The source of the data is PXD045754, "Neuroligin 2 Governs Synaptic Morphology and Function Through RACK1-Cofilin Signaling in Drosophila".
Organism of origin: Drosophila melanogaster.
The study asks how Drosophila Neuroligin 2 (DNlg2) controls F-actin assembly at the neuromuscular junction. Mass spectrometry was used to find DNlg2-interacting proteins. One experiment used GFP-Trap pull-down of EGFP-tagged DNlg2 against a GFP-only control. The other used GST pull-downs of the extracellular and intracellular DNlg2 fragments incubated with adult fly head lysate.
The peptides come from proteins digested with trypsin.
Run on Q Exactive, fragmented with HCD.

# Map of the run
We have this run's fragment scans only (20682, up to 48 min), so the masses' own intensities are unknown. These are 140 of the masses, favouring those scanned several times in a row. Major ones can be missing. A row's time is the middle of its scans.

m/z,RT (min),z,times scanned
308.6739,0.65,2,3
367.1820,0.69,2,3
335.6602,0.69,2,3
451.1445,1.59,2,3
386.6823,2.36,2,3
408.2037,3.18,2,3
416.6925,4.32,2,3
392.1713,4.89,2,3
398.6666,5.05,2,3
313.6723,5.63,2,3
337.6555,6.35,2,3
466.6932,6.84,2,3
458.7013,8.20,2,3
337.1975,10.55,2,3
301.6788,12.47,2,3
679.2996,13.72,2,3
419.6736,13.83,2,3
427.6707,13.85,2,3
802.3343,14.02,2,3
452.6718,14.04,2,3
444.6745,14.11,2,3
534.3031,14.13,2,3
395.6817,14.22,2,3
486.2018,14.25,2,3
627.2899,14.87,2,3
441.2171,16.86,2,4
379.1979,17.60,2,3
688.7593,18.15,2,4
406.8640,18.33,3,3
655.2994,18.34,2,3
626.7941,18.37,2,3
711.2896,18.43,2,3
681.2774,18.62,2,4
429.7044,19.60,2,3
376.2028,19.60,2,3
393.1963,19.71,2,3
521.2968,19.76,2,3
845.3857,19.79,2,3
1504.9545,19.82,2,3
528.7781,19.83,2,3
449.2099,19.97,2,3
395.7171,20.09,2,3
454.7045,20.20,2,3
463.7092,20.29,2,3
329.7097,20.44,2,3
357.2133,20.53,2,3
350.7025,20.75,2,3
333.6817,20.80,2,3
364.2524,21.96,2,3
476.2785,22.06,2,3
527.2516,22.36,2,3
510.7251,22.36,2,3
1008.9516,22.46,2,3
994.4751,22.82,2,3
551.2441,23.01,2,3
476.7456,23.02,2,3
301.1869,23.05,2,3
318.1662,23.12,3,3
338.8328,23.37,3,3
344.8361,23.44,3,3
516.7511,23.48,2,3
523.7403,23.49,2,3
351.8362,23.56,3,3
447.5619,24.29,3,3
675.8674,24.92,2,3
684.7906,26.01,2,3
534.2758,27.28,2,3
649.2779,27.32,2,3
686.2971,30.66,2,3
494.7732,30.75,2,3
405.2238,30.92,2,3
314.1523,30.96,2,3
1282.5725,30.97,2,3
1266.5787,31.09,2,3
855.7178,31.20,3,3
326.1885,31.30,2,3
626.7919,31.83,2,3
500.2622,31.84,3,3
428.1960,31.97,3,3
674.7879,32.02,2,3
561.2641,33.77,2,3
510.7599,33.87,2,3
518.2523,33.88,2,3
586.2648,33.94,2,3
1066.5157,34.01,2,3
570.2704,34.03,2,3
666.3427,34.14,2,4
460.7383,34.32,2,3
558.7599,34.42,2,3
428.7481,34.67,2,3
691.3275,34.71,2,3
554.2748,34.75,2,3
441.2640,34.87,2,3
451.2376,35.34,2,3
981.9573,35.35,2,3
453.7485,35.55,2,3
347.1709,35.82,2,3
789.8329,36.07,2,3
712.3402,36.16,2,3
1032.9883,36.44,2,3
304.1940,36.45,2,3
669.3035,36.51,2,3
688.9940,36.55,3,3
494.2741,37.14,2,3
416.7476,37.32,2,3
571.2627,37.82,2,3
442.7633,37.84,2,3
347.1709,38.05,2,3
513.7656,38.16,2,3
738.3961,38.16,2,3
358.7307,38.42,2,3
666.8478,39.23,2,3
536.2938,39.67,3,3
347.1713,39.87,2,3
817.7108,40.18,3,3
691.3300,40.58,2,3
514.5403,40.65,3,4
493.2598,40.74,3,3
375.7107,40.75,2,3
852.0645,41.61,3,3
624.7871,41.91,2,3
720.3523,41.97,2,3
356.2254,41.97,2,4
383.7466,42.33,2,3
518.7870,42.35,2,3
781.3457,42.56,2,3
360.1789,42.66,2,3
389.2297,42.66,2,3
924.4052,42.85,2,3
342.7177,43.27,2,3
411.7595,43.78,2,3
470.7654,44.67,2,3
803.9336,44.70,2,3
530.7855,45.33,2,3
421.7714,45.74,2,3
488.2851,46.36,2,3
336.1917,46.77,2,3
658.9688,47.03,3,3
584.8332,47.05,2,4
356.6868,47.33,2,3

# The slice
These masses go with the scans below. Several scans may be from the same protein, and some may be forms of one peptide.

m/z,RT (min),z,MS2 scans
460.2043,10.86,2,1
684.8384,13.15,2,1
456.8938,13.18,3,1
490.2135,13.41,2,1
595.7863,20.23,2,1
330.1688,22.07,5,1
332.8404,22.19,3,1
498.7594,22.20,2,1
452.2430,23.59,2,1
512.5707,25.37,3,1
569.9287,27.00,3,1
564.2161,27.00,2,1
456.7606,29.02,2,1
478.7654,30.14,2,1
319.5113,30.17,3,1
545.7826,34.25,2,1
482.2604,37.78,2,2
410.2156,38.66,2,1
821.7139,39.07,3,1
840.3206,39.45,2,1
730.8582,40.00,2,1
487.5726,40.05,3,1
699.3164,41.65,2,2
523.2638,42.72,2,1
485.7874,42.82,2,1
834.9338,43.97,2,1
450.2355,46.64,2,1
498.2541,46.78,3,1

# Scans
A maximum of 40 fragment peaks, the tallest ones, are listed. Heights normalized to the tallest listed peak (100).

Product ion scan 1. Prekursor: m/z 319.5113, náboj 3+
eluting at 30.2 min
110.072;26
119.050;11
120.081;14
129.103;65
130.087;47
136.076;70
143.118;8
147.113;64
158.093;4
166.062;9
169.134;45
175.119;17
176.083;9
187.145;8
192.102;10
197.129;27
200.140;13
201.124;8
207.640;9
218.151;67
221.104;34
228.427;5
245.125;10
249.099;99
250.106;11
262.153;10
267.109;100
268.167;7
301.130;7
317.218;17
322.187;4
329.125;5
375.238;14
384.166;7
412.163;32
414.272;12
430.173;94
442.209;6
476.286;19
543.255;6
Best hit: EHYLPVAK - 0.99
Source protein: UTP--glucose-1-phosphate uridylyltransferase (Ugp, Q9VSW2)
Peak annotations:
H immonium: 110.072
y1-H2O: 129.103
y1-NH3: 130.087
Y immonium: 136.076
y1: 147.113
internal-PV-CO: 169.134
internal-PV: 197.129
y2-H2O: 200.140
y2-NH3: 201.124
y4 2+: 207.640
y2: 218.151
b2-H2O: 249.099
b2: 267.109
internal-PVA: 268.167
internal-HY: 301.130
y3: 317.218
b3-H2O: 412.163
y4: 414.272
b3: 430.173
b4: 543.255

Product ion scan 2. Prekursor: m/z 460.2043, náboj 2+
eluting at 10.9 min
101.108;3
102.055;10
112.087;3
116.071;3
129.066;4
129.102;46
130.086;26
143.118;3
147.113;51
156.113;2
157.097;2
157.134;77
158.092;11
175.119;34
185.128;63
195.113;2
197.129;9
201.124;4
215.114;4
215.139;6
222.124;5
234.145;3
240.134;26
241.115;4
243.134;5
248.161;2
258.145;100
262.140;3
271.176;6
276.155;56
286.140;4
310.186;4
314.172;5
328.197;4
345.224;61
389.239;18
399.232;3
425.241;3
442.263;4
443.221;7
Best hit: EIDDNADK - 0.90
Source protein: peptidylprolyl isomerase (Fkbp14, Q9XZ54)
Peak annotations:
K immonium: 101.108
a1: 102.055
y1-H2O: 129.102
y1-NH3: 130.086
y1: 147.113
a2: 215.139
b2: 243.134
y2: 262.140

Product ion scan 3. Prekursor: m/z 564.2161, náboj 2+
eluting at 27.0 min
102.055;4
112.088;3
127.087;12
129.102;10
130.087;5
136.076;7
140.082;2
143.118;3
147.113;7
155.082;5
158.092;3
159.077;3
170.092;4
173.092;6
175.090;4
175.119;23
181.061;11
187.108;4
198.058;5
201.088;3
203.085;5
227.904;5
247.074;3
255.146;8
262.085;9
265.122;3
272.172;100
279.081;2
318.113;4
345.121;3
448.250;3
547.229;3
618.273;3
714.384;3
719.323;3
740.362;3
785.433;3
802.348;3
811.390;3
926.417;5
Best hit: NM(ox)M(ox)TAC(cam)DPR - 0.99
Source protein: a variant or close relative of Tubulin beta-1 chain (betaTub56D, Q24560)
Peak annotations:
R-NH3 immonium: 112.088
internal-TA-H2O: 155.082
y1-NH3: 158.092
internal-TA: 173.092
y1: 175.119
y2-NH3: 255.146
b2: 262.085
y2: 272.172
b3-CH4SO: 345.121
y4: 547.229
y7-CH4SO: 802.348

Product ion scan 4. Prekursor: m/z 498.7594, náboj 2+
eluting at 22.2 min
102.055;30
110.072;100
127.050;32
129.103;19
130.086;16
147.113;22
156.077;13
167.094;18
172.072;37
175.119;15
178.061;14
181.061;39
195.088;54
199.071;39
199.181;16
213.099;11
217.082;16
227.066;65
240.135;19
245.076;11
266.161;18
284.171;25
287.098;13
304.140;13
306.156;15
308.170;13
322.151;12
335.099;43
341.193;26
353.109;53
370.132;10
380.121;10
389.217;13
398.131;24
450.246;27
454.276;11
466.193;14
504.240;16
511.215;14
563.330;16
Best hit: LLEHDVDR - 0.90
Source protein: UTP--glucose-1-phosphate uridylyltransferase (Ugp, Q9VSW2)
Peak annotations:
E immonium: 102.055
H immonium: 110.072
y1: 175.119
a2: 199.181
y3: 389.217
y4: 504.240

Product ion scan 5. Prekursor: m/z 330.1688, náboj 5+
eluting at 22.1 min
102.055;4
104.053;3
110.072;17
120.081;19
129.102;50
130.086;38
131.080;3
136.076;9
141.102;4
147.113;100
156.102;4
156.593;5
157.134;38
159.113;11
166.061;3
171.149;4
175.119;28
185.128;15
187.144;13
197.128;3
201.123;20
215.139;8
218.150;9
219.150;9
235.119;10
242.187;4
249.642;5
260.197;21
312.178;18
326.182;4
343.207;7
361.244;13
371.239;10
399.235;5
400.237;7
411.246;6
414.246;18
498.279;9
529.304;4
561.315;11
Best hit: DIEKPHVGDSASVHR - 0.90
Source protein: Small ribosomal subunit protein uS10 (RpS20, P55828)
Peak annotations:
E immonium: 102.055
H immonium: 110.072
y2 2+: 156.593
y1: 175.119
a2: 201.123
b4-NH3 2+: 235.119
y4 2+: 249.642
y2: 312.178
y3: 411.246
y4: 498.279

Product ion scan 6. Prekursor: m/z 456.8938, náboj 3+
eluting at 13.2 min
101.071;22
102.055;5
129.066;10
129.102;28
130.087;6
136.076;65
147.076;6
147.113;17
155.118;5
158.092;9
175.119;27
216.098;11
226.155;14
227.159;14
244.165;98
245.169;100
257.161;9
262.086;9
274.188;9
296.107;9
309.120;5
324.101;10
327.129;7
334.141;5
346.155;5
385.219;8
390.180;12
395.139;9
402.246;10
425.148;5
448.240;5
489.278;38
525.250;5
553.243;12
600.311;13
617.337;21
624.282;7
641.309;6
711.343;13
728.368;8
Best hit: KTC(cam)YAQQSQVR - 0.99
Source protein: Small ribosomal subunit protein eS1 (RpS3A, P55830)
Peak annotations:
Q immonium: 101.071
Y immonium: 136.076
y1-NH3: 158.092
y1: 175.119
y2-NH3: 257.161
y2: 274.188
y3-NH3: 385.219
b3: 390.180
internal-C(cam)YA: 395.139
y3: 402.246
internal-TC(cam)Y: 425.148
y4: 489.278
a4: 525.250
b4: 553.243
y5-NH3: 600.311
y5: 617.337
b5: 624.282
y6-NH3: 728.368

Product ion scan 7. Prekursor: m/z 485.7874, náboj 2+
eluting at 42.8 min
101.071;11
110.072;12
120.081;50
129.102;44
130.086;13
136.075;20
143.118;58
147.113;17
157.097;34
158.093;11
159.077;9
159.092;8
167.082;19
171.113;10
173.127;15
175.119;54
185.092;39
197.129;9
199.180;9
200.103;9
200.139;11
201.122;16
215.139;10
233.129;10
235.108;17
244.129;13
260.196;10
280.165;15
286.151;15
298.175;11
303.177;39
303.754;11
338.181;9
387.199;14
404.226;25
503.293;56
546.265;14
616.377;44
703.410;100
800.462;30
Best hit: GLPSIVTQR - 0.99
Source protein: AT07710p (Dmel\CG7910, Q9VHW0)
Peak annotations:
Q immonium: 101.071
a2: 143.118
internal-PS-CO: 157.097
y1-NH3: 158.093
internal-PS-H2O: 167.082
b2: 171.113
internal-SI-CO: 173.127
y1: 175.119
internal-PS: 185.092
internal-SI: 201.122
internal-LPS-H2O: 280.165
y2-NH3: 286.151
internal-LPS: 298.175
y2: 303.177
y3-NH3: 387.199
y3: 404.226
y4: 503.293
y5: 616.377
y6: 703.410
y7: 800.462

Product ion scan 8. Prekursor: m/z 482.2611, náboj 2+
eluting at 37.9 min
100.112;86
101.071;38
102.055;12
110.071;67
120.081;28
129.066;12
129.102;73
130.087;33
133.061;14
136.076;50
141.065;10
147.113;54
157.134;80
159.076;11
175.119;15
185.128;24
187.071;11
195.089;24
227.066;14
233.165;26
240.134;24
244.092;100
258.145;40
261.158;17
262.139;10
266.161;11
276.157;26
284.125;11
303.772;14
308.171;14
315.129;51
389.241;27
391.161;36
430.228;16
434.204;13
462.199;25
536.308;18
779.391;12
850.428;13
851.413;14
Best hit: LADQFIEK - 0.99
Source protein: AT07710p (Dmel\CG7910, Q9VHW0)
Peak annotations:
Q immonium: 101.071
E immonium: 102.055
F immonium: 120.081
y1-H2O: 129.102
y1-NH3: 130.087
y1: 147.113
a2: 157.134
b2: 185.128
y2-H2O: 258.145
y2: 276.157
internal-ADQ: 315.129
y3: 389.241
internal-DQF: 391.161
internal-ADQF: 462.199
y4: 536.308
y6: 779.391
y7: 850.428

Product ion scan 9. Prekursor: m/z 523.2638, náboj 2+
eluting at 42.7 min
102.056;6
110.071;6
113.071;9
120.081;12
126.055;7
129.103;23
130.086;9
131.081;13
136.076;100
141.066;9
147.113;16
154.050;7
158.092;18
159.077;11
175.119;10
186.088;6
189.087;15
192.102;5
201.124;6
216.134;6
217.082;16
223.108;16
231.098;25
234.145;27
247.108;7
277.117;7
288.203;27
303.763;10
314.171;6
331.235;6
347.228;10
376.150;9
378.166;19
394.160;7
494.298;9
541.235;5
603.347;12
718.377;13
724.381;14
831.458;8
Best hit: ASYTEFISK - 0.99
Source protein: AT14585p (mil, Q9VAZ1)
Peak annotations:
E immonium: 102.056
F immonium: 120.081
y1-H2O: 129.103
y1-NH3: 130.086
a2: 131.081
Y immonium: 136.076
b2-H2O: 141.066
y1: 147.113
b2: 159.077
internal-IS: 201.124
y2-H2O: 216.134
internal-TE: 231.098
y2: 234.145
internal-EF: 277.117
y3: 347.228
internal-YTE-H2O: 376.150
internal-TEF: 378.166
internal-YTE: 394.160
y4: 494.298
y6: 724.381

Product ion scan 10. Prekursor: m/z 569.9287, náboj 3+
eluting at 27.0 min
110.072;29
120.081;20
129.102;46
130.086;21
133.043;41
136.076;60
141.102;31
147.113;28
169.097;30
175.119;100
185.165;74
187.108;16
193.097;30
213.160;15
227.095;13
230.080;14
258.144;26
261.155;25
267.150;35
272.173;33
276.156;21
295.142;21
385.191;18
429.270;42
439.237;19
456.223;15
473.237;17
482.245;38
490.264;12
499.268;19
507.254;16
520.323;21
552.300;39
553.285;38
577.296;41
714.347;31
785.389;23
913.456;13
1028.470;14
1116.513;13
Best hit: LVGYC(cam)SDQAHSSVER - 0.99
Source protein: Aromatic-L-amino-acid decarboxylase (Ddc, P05031)
Peak annotations:
H immonium: 110.072
C(cam) immonium: 133.043
Y immonium: 136.076
y1: 175.119
a2: 185.165
b2: 213.160
y4-NH3: 473.237
y4: 490.264
y5: 577.296
y6: 714.347
y7: 785.389
y8: 913.456
y9: 1028.470

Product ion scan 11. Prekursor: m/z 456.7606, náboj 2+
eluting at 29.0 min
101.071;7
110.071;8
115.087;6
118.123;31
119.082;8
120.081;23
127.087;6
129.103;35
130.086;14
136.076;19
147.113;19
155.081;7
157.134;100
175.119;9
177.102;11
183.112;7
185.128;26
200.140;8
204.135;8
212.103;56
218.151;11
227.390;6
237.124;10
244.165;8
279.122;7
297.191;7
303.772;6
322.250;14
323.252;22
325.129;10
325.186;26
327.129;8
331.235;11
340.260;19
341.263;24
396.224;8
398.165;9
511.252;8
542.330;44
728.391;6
Best hit: ALADPNIAK - 0.99
Source protein: Xaa-Pro dipeptidase (Dip-C, Q9VG79)
Peak annotations:
y1-H2O: 129.103
y1-NH3: 130.086
y1: 147.113
a2: 157.134
b2: 185.128
y2-H2O: 200.140
y2: 218.151
internal-PNI: 325.186
internal-DPN: 327.129
y3: 331.235
internal-PNIA: 396.224
internal-ADPN: 398.165
y5: 542.330
y7: 728.391

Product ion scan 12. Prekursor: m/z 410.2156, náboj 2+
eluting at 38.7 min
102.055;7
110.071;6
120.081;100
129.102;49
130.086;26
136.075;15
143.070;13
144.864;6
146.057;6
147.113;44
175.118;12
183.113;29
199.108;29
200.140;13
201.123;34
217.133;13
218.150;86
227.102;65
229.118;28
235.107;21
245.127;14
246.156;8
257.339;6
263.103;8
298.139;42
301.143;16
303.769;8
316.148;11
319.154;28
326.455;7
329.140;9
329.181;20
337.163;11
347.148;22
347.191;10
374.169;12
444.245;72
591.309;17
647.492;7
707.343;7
Best hit: LDFPEAK - 0.90 / VEPFEAK - 0.05
The evidence is split between these peptides.
Source protein: Lactoylglutathione lyase (Glo1, A1Z6X6)
Peak annotations for the leading candidate:
E immonium: 102.055
F immonium: 120.081
y1-H2O: 129.102
y1-NH3: 130.086
y1: 147.113
internal-PE-CO: 199.108
y2-H2O: 200.140
a2: 201.123
internal-FP-CO: 217.133
y2: 218.150
internal-PE: 227.102
b2: 229.118
internal-DF-CO: 235.107
internal-FP: 245.127
internal-DF: 263.103
internal-PEA: 298.139
y3-H2O: 329.181
y3: 347.191
internal-FPE: 374.169
y4: 444.245
y5: 591.309

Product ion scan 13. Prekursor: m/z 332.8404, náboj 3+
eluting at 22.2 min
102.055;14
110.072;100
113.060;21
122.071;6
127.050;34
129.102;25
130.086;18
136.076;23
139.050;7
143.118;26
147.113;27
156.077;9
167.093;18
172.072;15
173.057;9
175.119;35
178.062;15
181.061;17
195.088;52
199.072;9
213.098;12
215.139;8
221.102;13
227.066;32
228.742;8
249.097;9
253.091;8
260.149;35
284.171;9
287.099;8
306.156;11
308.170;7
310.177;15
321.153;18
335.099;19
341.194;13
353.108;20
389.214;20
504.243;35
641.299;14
Same neutral mass as scan 4, in a different charge state and at about the same time. Shared peaks include scan 4's y1, y3 and y4.
Best hit: LLEHDVDR - 0.98
Source protein: UTP--glucose-1-phosphate uridylyltransferase (Ugp, Q9VSW2)
Peak annotations:
E immonium: 102.055
H immonium: 110.072
y1: 175.119
y5 2+: 321.153
y3: 389.214
y4: 504.243
y5: 641.299

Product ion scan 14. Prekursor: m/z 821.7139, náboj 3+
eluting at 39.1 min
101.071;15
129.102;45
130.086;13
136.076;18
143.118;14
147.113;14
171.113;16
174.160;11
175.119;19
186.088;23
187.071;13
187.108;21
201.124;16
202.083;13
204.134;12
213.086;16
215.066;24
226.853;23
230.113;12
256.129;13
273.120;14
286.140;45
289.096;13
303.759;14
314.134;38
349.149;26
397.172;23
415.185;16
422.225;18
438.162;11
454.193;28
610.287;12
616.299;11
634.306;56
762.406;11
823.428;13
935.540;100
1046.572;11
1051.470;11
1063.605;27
Best hit: (ac)-GDVTGLSNAQADELC(cam)QKPDSSTK - 0.90
Source protein: Lactoylglutathione lyase (Glo1, A1Z6X6)
Peak annotations:
Q immonium: 101.071
y1-H2O: 129.102
y1-NH3: 130.086
y1: 147.113
a2: 187.071
b2: 215.066
internal-SNA: 273.120
a3: 286.140
b3: 314.134
b4-H2O: 397.172
b4: 415.185
y4: 422.225
b5-H2O: 454.193
y6-H2O: 616.299
y6: 634.306
y7: 762.406

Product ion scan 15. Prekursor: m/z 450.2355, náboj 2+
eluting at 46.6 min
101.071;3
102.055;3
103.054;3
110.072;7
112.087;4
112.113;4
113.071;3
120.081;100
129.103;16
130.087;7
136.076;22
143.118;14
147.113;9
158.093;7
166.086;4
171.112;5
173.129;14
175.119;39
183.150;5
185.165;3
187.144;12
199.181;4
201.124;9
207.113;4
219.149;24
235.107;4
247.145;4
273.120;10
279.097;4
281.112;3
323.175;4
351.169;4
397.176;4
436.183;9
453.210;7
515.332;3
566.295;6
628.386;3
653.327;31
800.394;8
Best hit: VFSLYDR - 0.99
Source protein: Calbindin-32 (Cbp53E, P41044)
Peak annotations:
R-NH3 immonium: 112.087
F immonium: 120.081
Y immonium: 136.076
y1-NH3: 158.093
internal-SL-CO: 173.129
y1: 175.119
internal-SL: 201.124
internal-FS-CO: 207.113
a2: 219.149
internal-FS: 235.107
b2: 247.145
y2-NH3: 273.120
internal-YD: 279.097
y3-NH3: 436.183
y3: 453.210
y4: 566.295
y5: 653.327
y6: 800.394

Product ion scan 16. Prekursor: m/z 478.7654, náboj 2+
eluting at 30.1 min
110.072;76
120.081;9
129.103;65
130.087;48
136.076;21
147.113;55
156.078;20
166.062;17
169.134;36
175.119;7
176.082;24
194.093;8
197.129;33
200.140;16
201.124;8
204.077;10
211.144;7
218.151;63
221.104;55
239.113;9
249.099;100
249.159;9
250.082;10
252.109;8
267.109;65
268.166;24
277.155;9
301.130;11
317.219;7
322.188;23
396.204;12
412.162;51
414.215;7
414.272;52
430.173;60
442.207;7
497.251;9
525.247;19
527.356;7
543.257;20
The same neutral mass as scan 1, in a different charge state and at about the same time. The peaks in common include scan 1's b2, b3, b4, y1, y2, y3 and y4.
Best hit: EHYLPVAK - 0.99
Source protein: UTP--glucose-1-phosphate uridylyltransferase (Ugp, Q9VSW2)
Peak annotations:
H immonium: 110.072
y1-H2O: 129.103
y1-NH3: 130.087
Y immonium: 136.076
y1: 147.113
internal-PV-CO: 169.134
internal-PV: 197.129
y2-H2O: 200.140
y2-NH3: 201.124
internal-LP: 211.144
y2: 218.151
a2: 239.113
b2-H2O: 249.099
internal-YL-CO: 249.159
b2: 267.109
internal-PVA: 268.166
internal-YL: 277.155
internal-HY: 301.130
y3: 317.219
b3-H2O: 412.162
internal-HYL: 414.215
y4: 414.272
b3: 430.173
b4-H2O: 525.247
y5: 527.356
b4: 543.257

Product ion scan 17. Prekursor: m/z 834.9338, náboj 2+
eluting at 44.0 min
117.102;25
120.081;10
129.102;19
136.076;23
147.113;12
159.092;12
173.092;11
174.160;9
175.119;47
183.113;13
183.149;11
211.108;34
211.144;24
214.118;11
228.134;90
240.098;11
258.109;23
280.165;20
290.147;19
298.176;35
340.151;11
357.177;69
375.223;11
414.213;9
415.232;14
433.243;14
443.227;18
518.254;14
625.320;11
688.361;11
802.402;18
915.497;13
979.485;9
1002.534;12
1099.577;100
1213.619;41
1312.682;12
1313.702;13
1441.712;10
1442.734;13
Best hit: VQEVNPSLNAVVEDR - 0.99
Source protein: AT07710p (Dmel\CG7910, Q9VHW0)
Peak annotations:
y1: 175.119
b2-NH3: 211.108
internal-VN: 214.118
b2: 228.134
internal-QE-H2O: 240.098
internal-QE: 258.109
internal-PSL-H2O: 280.165
y2: 290.147
internal-PSL: 298.176
b3-NH3: 340.151
b3: 357.177
y4: 518.254
y6: 688.361
y7: 802.402
y8: 915.497
y9: 1002.534
y10: 1099.577
y11: 1213.619
y12: 1312.682
y13: 1441.712

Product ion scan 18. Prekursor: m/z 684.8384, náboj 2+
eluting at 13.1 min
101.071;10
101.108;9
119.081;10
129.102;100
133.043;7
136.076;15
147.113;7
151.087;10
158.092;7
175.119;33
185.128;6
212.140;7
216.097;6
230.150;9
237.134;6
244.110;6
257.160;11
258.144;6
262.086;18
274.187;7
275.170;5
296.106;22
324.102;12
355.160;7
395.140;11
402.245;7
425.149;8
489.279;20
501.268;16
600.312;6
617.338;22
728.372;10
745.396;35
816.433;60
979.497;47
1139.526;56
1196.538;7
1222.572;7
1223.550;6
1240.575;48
Same neutral mass as scan 6, in a different charge state and at about the same time. Shared peaks include that scan's y1, y2, y3, y4 and y5.
Best hit: KTC(cam)YAQQSQVR - 0.99
Source protein: Small ribosomal subunit protein eS1 (RpS3A, P55830)
Peak annotations:
Q immonium: 101.071
a1: 101.108
C(cam) immonium: 133.043
Y immonium: 136.076
y1-NH3: 158.092
y1: 175.119
b2-H2O: 212.140
internal-QS: 216.097
b2: 230.150
y2-NH3: 257.160
internal-TC(cam): 262.086
y2: 274.187
internal-C(cam)Y-CO: 296.106
internal-C(cam)Y: 324.102
internal-C(cam)YA: 395.140
y3: 402.245
internal-TC(cam)Y: 425.149
y4: 489.279
y5-NH3: 600.312
y5: 617.338
y6-NH3: 728.372
y6: 745.396
y7: 816.433
y8: 979.497
y9: 1139.526
y10-H2O: 1222.572
y10-NH3: 1223.550
y10: 1240.575

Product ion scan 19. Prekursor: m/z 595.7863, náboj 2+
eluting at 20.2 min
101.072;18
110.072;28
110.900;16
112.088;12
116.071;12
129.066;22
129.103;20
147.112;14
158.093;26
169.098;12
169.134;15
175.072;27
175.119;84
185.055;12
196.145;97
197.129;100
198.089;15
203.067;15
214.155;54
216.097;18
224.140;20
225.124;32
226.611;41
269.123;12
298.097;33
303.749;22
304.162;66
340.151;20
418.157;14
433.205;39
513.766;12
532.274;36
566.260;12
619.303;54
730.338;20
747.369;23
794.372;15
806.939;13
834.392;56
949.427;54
Best hit: QLDSQSVEER - 0.99
Source protein: LD24471p (LD24471, O77477)
Peak annotations:
a1: 101.072
R-NH3 immonium: 112.088
y1-NH3: 158.093
internal-DS-CO: 175.072
y1: 175.119
internal-DS-H2O: 185.055
internal-SQ-H2O: 198.089
internal-DS: 203.067
a2: 214.155
internal-SQ: 216.097
b2-H2O: 224.140
b2-NH3: 225.124
y2: 304.162
b3-NH3: 340.151
internal-DSQS: 418.157
y3: 433.205
y4: 532.274
y5: 619.303
y6-NH3: 730.338
y6: 747.369
y7: 834.392
y8: 949.427

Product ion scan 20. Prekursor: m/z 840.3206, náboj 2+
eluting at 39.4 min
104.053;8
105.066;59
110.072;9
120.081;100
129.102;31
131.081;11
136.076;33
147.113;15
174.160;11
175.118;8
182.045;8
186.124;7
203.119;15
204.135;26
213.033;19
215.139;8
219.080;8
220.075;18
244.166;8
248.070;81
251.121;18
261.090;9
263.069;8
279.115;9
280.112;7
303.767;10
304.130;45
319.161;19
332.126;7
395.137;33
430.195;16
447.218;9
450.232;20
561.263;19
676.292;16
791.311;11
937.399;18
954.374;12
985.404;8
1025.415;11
Best hit: SC(cam)FMEAYDDNQDGK - 0.99
Source protein: Calbindin-32 (Cbp53E, P41044)
Peak annotations:
M immonium: 104.053
F immonium: 120.081
y1-H2O: 129.102
Y immonium: 136.076
y1: 147.113
y2-H2O: 186.124
y2: 204.135
a2: 220.075
b2: 248.070
internal-FM-CO: 251.121
internal-ME: 261.090
internal-FM: 279.115
y3: 319.161
internal-MEA: 332.126
b3: 395.137
y4-NH3: 430.195
y4: 447.218
y5: 561.263
y6: 676.292
y7: 791.311
y8: 954.374
y9: 1025.415

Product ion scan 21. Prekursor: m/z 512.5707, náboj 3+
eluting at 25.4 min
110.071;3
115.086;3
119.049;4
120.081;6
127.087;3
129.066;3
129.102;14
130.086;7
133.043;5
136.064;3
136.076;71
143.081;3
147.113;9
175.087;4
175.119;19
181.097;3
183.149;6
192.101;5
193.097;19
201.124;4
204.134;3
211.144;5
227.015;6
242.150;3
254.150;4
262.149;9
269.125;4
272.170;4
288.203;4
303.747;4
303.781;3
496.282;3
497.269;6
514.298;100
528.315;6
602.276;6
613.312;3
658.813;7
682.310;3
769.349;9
Best hit: no peptide assigned

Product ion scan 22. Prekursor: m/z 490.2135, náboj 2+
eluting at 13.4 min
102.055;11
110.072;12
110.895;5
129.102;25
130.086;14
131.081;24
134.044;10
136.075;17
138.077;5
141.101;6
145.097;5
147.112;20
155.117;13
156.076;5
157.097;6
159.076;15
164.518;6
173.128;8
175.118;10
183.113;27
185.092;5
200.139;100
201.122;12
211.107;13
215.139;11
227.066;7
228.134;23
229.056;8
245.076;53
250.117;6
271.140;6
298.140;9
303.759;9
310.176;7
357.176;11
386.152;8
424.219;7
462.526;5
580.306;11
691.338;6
Best hit: not identified

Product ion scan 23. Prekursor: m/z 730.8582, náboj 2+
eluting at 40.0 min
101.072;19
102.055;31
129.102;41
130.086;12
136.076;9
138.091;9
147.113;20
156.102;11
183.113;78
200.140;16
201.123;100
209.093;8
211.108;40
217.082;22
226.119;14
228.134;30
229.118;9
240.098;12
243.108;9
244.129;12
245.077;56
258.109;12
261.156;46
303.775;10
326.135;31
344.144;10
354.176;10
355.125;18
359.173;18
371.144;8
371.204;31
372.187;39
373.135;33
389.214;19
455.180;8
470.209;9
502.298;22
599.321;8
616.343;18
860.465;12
Best hit: EVDEQMLNIQNK - 0.99
Source protein: Tubulin beta-1 chain (betaTub56D, Q24560) (or a close relative)
Peak annotations:
Q immonium: 101.072
a1: 102.055
y1-H2O: 129.102
y1-NH3: 130.086
y1: 147.113
internal-LN-CO: 200.140
a2: 201.123
b2-H2O: 211.108
internal-DE-CO: 217.082
internal-LN: 228.134
b2: 229.118
internal-EQ-H2O: 240.098
internal-QN: 243.108
y2-NH3: 244.129
internal-DE: 245.077
internal-EQ: 258.109
y2: 261.156
b3-H2O: 326.135
b3: 344.144
internal-DEQ-H2O: 355.125
internal-MLN: 359.173
y3-H2O: 371.204
y3-NH3: 372.187
internal-DEQ: 373.135
y3: 389.214
b4-H2O: 455.180
y4: 502.298
y5: 616.343
y7: 860.465

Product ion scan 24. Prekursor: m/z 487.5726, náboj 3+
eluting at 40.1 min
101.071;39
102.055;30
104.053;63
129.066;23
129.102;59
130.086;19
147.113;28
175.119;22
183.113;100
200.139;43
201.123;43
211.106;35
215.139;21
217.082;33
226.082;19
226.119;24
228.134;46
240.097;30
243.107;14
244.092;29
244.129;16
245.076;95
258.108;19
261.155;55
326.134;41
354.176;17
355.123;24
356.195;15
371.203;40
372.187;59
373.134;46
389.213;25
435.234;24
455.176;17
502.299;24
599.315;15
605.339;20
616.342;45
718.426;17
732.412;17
Same neutral mass as scan 23, at another charge and at about the same time. Recurring here: that scan's y1, y2, y3, y4 and y5.
Best hit: EVDEQMLNIQNK - 0.90
Source protein: Tubulin beta-1 chain (betaTub56D, Q24560) (or a close relative)
Peak annotations:
Q immonium: 101.071
a1: 102.055
M immonium: 104.053
y1-H2O: 129.102
y1-NH3: 130.086
y1: 147.113
a2: 201.123
b2-H2O: 211.106
y2-NH3: 244.129
y2: 261.155
b3-H2O: 326.134
internal-DEQ-H2O: 355.123
internal-NIQ: 356.195
y3-H2O: 371.203
y3-NH3: 372.187
internal-DEQ: 373.134
y3: 389.213
b4-H2O: 455.176
y4: 502.299
y5-NH3: 599.315
y5: 616.342

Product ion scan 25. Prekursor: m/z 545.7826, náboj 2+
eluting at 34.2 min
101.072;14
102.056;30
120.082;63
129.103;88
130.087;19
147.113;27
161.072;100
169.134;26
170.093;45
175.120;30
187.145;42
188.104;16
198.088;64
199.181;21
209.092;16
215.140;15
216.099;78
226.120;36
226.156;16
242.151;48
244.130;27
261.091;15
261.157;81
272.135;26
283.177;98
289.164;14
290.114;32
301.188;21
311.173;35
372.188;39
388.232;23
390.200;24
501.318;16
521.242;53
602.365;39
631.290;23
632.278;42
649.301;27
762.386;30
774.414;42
Best hit: GGTLIQMENK - 0.99
Source protein: UTP--glucose-1-phosphate uridylyltransferase (Ugp, Q9VSW2)
Peak annotations:
Q immonium: 101.072
E immonium: 102.056
y1-H2O: 129.103
y1-NH3: 130.087
y1: 147.113
a3: 188.104
b3-H2O: 198.088
b3: 216.099
y2-NH3: 244.130
y2: 261.157
b4-H2O: 311.173
y3-H2O: 372.188
y3: 390.200
y4: 521.242
y5-H2O: 631.290
y5-NH3: 632.278
y5: 649.301
y6: 762.386

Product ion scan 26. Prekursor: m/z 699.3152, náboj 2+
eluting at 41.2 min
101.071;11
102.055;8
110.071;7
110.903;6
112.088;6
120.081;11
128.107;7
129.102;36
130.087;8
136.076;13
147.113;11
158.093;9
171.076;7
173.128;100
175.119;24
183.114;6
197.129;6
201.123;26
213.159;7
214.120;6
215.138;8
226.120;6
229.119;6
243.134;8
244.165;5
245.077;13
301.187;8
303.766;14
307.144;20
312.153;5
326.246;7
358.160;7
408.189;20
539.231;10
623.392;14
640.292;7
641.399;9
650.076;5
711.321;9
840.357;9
Best hit: TVEDIEATMTC(cam)K - 0.99
Source protein: Xaa-Pro dipeptidase (Dip-C, Q9VG79)
Peak annotations:
E immonium: 102.055
y1-H2O: 129.102
y1-NH3: 130.087
y1: 147.113
a2: 173.128
b2-H2O: 183.114
b2: 201.123
internal-IE-CO: 215.138
internal-VE: 229.119
internal-IE: 243.134
internal-ED: 245.077
y2: 307.144
b3-H2O: 312.153
internal-EDI: 358.160
y3: 408.189
y4: 539.231
y6: 711.321
y7: 840.357

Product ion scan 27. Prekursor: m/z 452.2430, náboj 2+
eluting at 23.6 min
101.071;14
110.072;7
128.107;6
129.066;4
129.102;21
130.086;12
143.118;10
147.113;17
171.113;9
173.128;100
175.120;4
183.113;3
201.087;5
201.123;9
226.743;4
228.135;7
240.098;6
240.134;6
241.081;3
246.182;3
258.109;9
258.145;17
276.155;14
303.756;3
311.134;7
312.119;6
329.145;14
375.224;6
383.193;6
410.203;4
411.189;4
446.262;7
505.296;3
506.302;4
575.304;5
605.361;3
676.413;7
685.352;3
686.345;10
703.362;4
Best hit: SLQEAVEK - 0.99
Source protein: LD24471p (LD24471, O77477)
Peak annotations:
Q immonium: 101.071
y1-H2O: 129.102
y1-NH3: 130.086
internal-AV-CO: 143.118
y1: 147.113
internal-AV: 171.113
a2: 173.128
b2-H2O: 183.113
internal-EA: 201.087
b2: 201.123
internal-QE-H2O: 240.098
internal-QE: 258.109
y2-H2O: 258.145
y2: 276.155
internal-QEA-H2O: 311.134
internal-QEA: 329.145
y3: 375.224
y4: 446.262
y5: 575.304
y6-H2O: 685.352
y6: 703.362

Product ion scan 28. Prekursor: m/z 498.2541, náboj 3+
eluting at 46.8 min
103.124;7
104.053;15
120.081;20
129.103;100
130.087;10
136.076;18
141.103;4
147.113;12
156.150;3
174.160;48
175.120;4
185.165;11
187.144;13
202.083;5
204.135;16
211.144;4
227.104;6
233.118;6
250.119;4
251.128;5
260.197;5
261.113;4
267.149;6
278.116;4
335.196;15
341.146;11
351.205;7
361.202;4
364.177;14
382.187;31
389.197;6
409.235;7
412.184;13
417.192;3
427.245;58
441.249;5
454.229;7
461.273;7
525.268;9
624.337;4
Best hit: LPENAVMNYSNLK - 0.99
Source protein: UTP--glucose-1-phosphate uridylyltransferase (Ugp, Q9VSW2)
Peak annotations:
M immonium: 104.053
y1-H2O: 129.103
y1-NH3: 130.087
Y immonium: 136.076
y1: 147.113
b2: 211.144
y2: 260.197
b4: 454.229
y4: 461.273
b5: 525.268
b6: 624.337

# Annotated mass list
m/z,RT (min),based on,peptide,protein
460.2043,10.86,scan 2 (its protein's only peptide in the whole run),EIDDNADK,Fkbp14 (rests on one peptide)
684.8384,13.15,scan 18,KTC(cam)YAQQSQVR,RpS3A
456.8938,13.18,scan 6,KTC(cam)YAQQSQVR,RpS3A
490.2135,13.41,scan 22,unassigned,-
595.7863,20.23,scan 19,QLDSQSVEER,LD24471p (O77477)
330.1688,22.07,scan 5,DIEKPHVGDSASVHR,RpS20
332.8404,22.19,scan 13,LLEHDVDR,Ugp
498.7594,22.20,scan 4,LLEHDVDR,Ugp
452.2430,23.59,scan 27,SLQEAVEK,LD24471p (O77477)
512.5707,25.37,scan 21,unassigned,-
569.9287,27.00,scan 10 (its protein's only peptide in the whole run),LVGYC(cam)SDQAHSSVER,Ddc (rests on one peptide)
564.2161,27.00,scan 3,NM(ox)M(ox)TAC(cam)DPR,a variant or close relative of betaTub56D
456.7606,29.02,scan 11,ALADPNIAK,Dip-C
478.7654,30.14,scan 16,EHYLPVAK,Ugp
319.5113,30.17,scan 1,EHYLPVAK,Ugp
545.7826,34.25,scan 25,GGTLIQMENK,Ugp
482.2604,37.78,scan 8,LADQFIEK,AT07710p (Q9VHW0)
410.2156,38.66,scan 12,LDFPEAK,Glo1
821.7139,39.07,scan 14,(ac)-GDVTGLSNAQADELC(cam)QKPDSSTK,Glo1
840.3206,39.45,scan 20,SC(cam)FMEAYDDNQDGK,Cbp53E
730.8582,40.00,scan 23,EVDEQMLNIQNK,betaTub56D (or a close relative)
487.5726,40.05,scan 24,EVDEQMLNIQNK,betaTub56D (or a close relative)
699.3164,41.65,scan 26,TVEDIEATMTC(cam)K,Dip-C
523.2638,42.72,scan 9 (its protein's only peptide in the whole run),ASYTEFISK,mil (rests on one peptide)
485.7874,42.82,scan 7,GLPSIVTQR,AT07710p (Q9VHW0)
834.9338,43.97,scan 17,VQEVNPSLNAVVEDR,AT07710p (Q9VHW0)
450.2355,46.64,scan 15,VFSLYDR,Cbp53E
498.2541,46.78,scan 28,LPENAVMNYSNLK,Ugp

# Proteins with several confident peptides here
- Scans 1, 4, 13, 16, 25 and 28: 4 peptides of UTP--glucose-1-phosphate uridylyltransferase (Ugp, Q9VSW2). These scans cover residues 34-41, 84-96, 203-210 and 296-305 of its 513 residues.
- Scans 3, 23 and 24: 2 peptides of Tubulin beta-1 chain (betaTub56D, Q24560) or of its close relatives.
- Scans 7, 8 and 17: 3 peptides of AT07710p (Dmel\CG7910, Q9VHW0). These scans cover residues 71-85, 95-102 and 367-375 of its 530 residues.
- Scans 11 and 26: 2 peptides of Xaa-Pro dipeptidase (Dip-C, Q9VG79). These scans cover residues 429-437 and 475-486 of its 491 residues.
- Scans 12 and 14: 2 peptides of Lactoylglutathione lyase (Glo1, A1Z6X6). These scans cover residues 2-24 and 57-63 of its 176 residues.
- Scans 15 and 20: 2 peptides of Calbindin-32 (Cbp53E, P41044). These scans cover residues 91-104 and 232-238 of its 310 residues.
- Scans 19 and 27: 2 peptides of LD24471p (LD24471, O77477). These scans cover residues 277-284 and 332-341 of its 406 residues.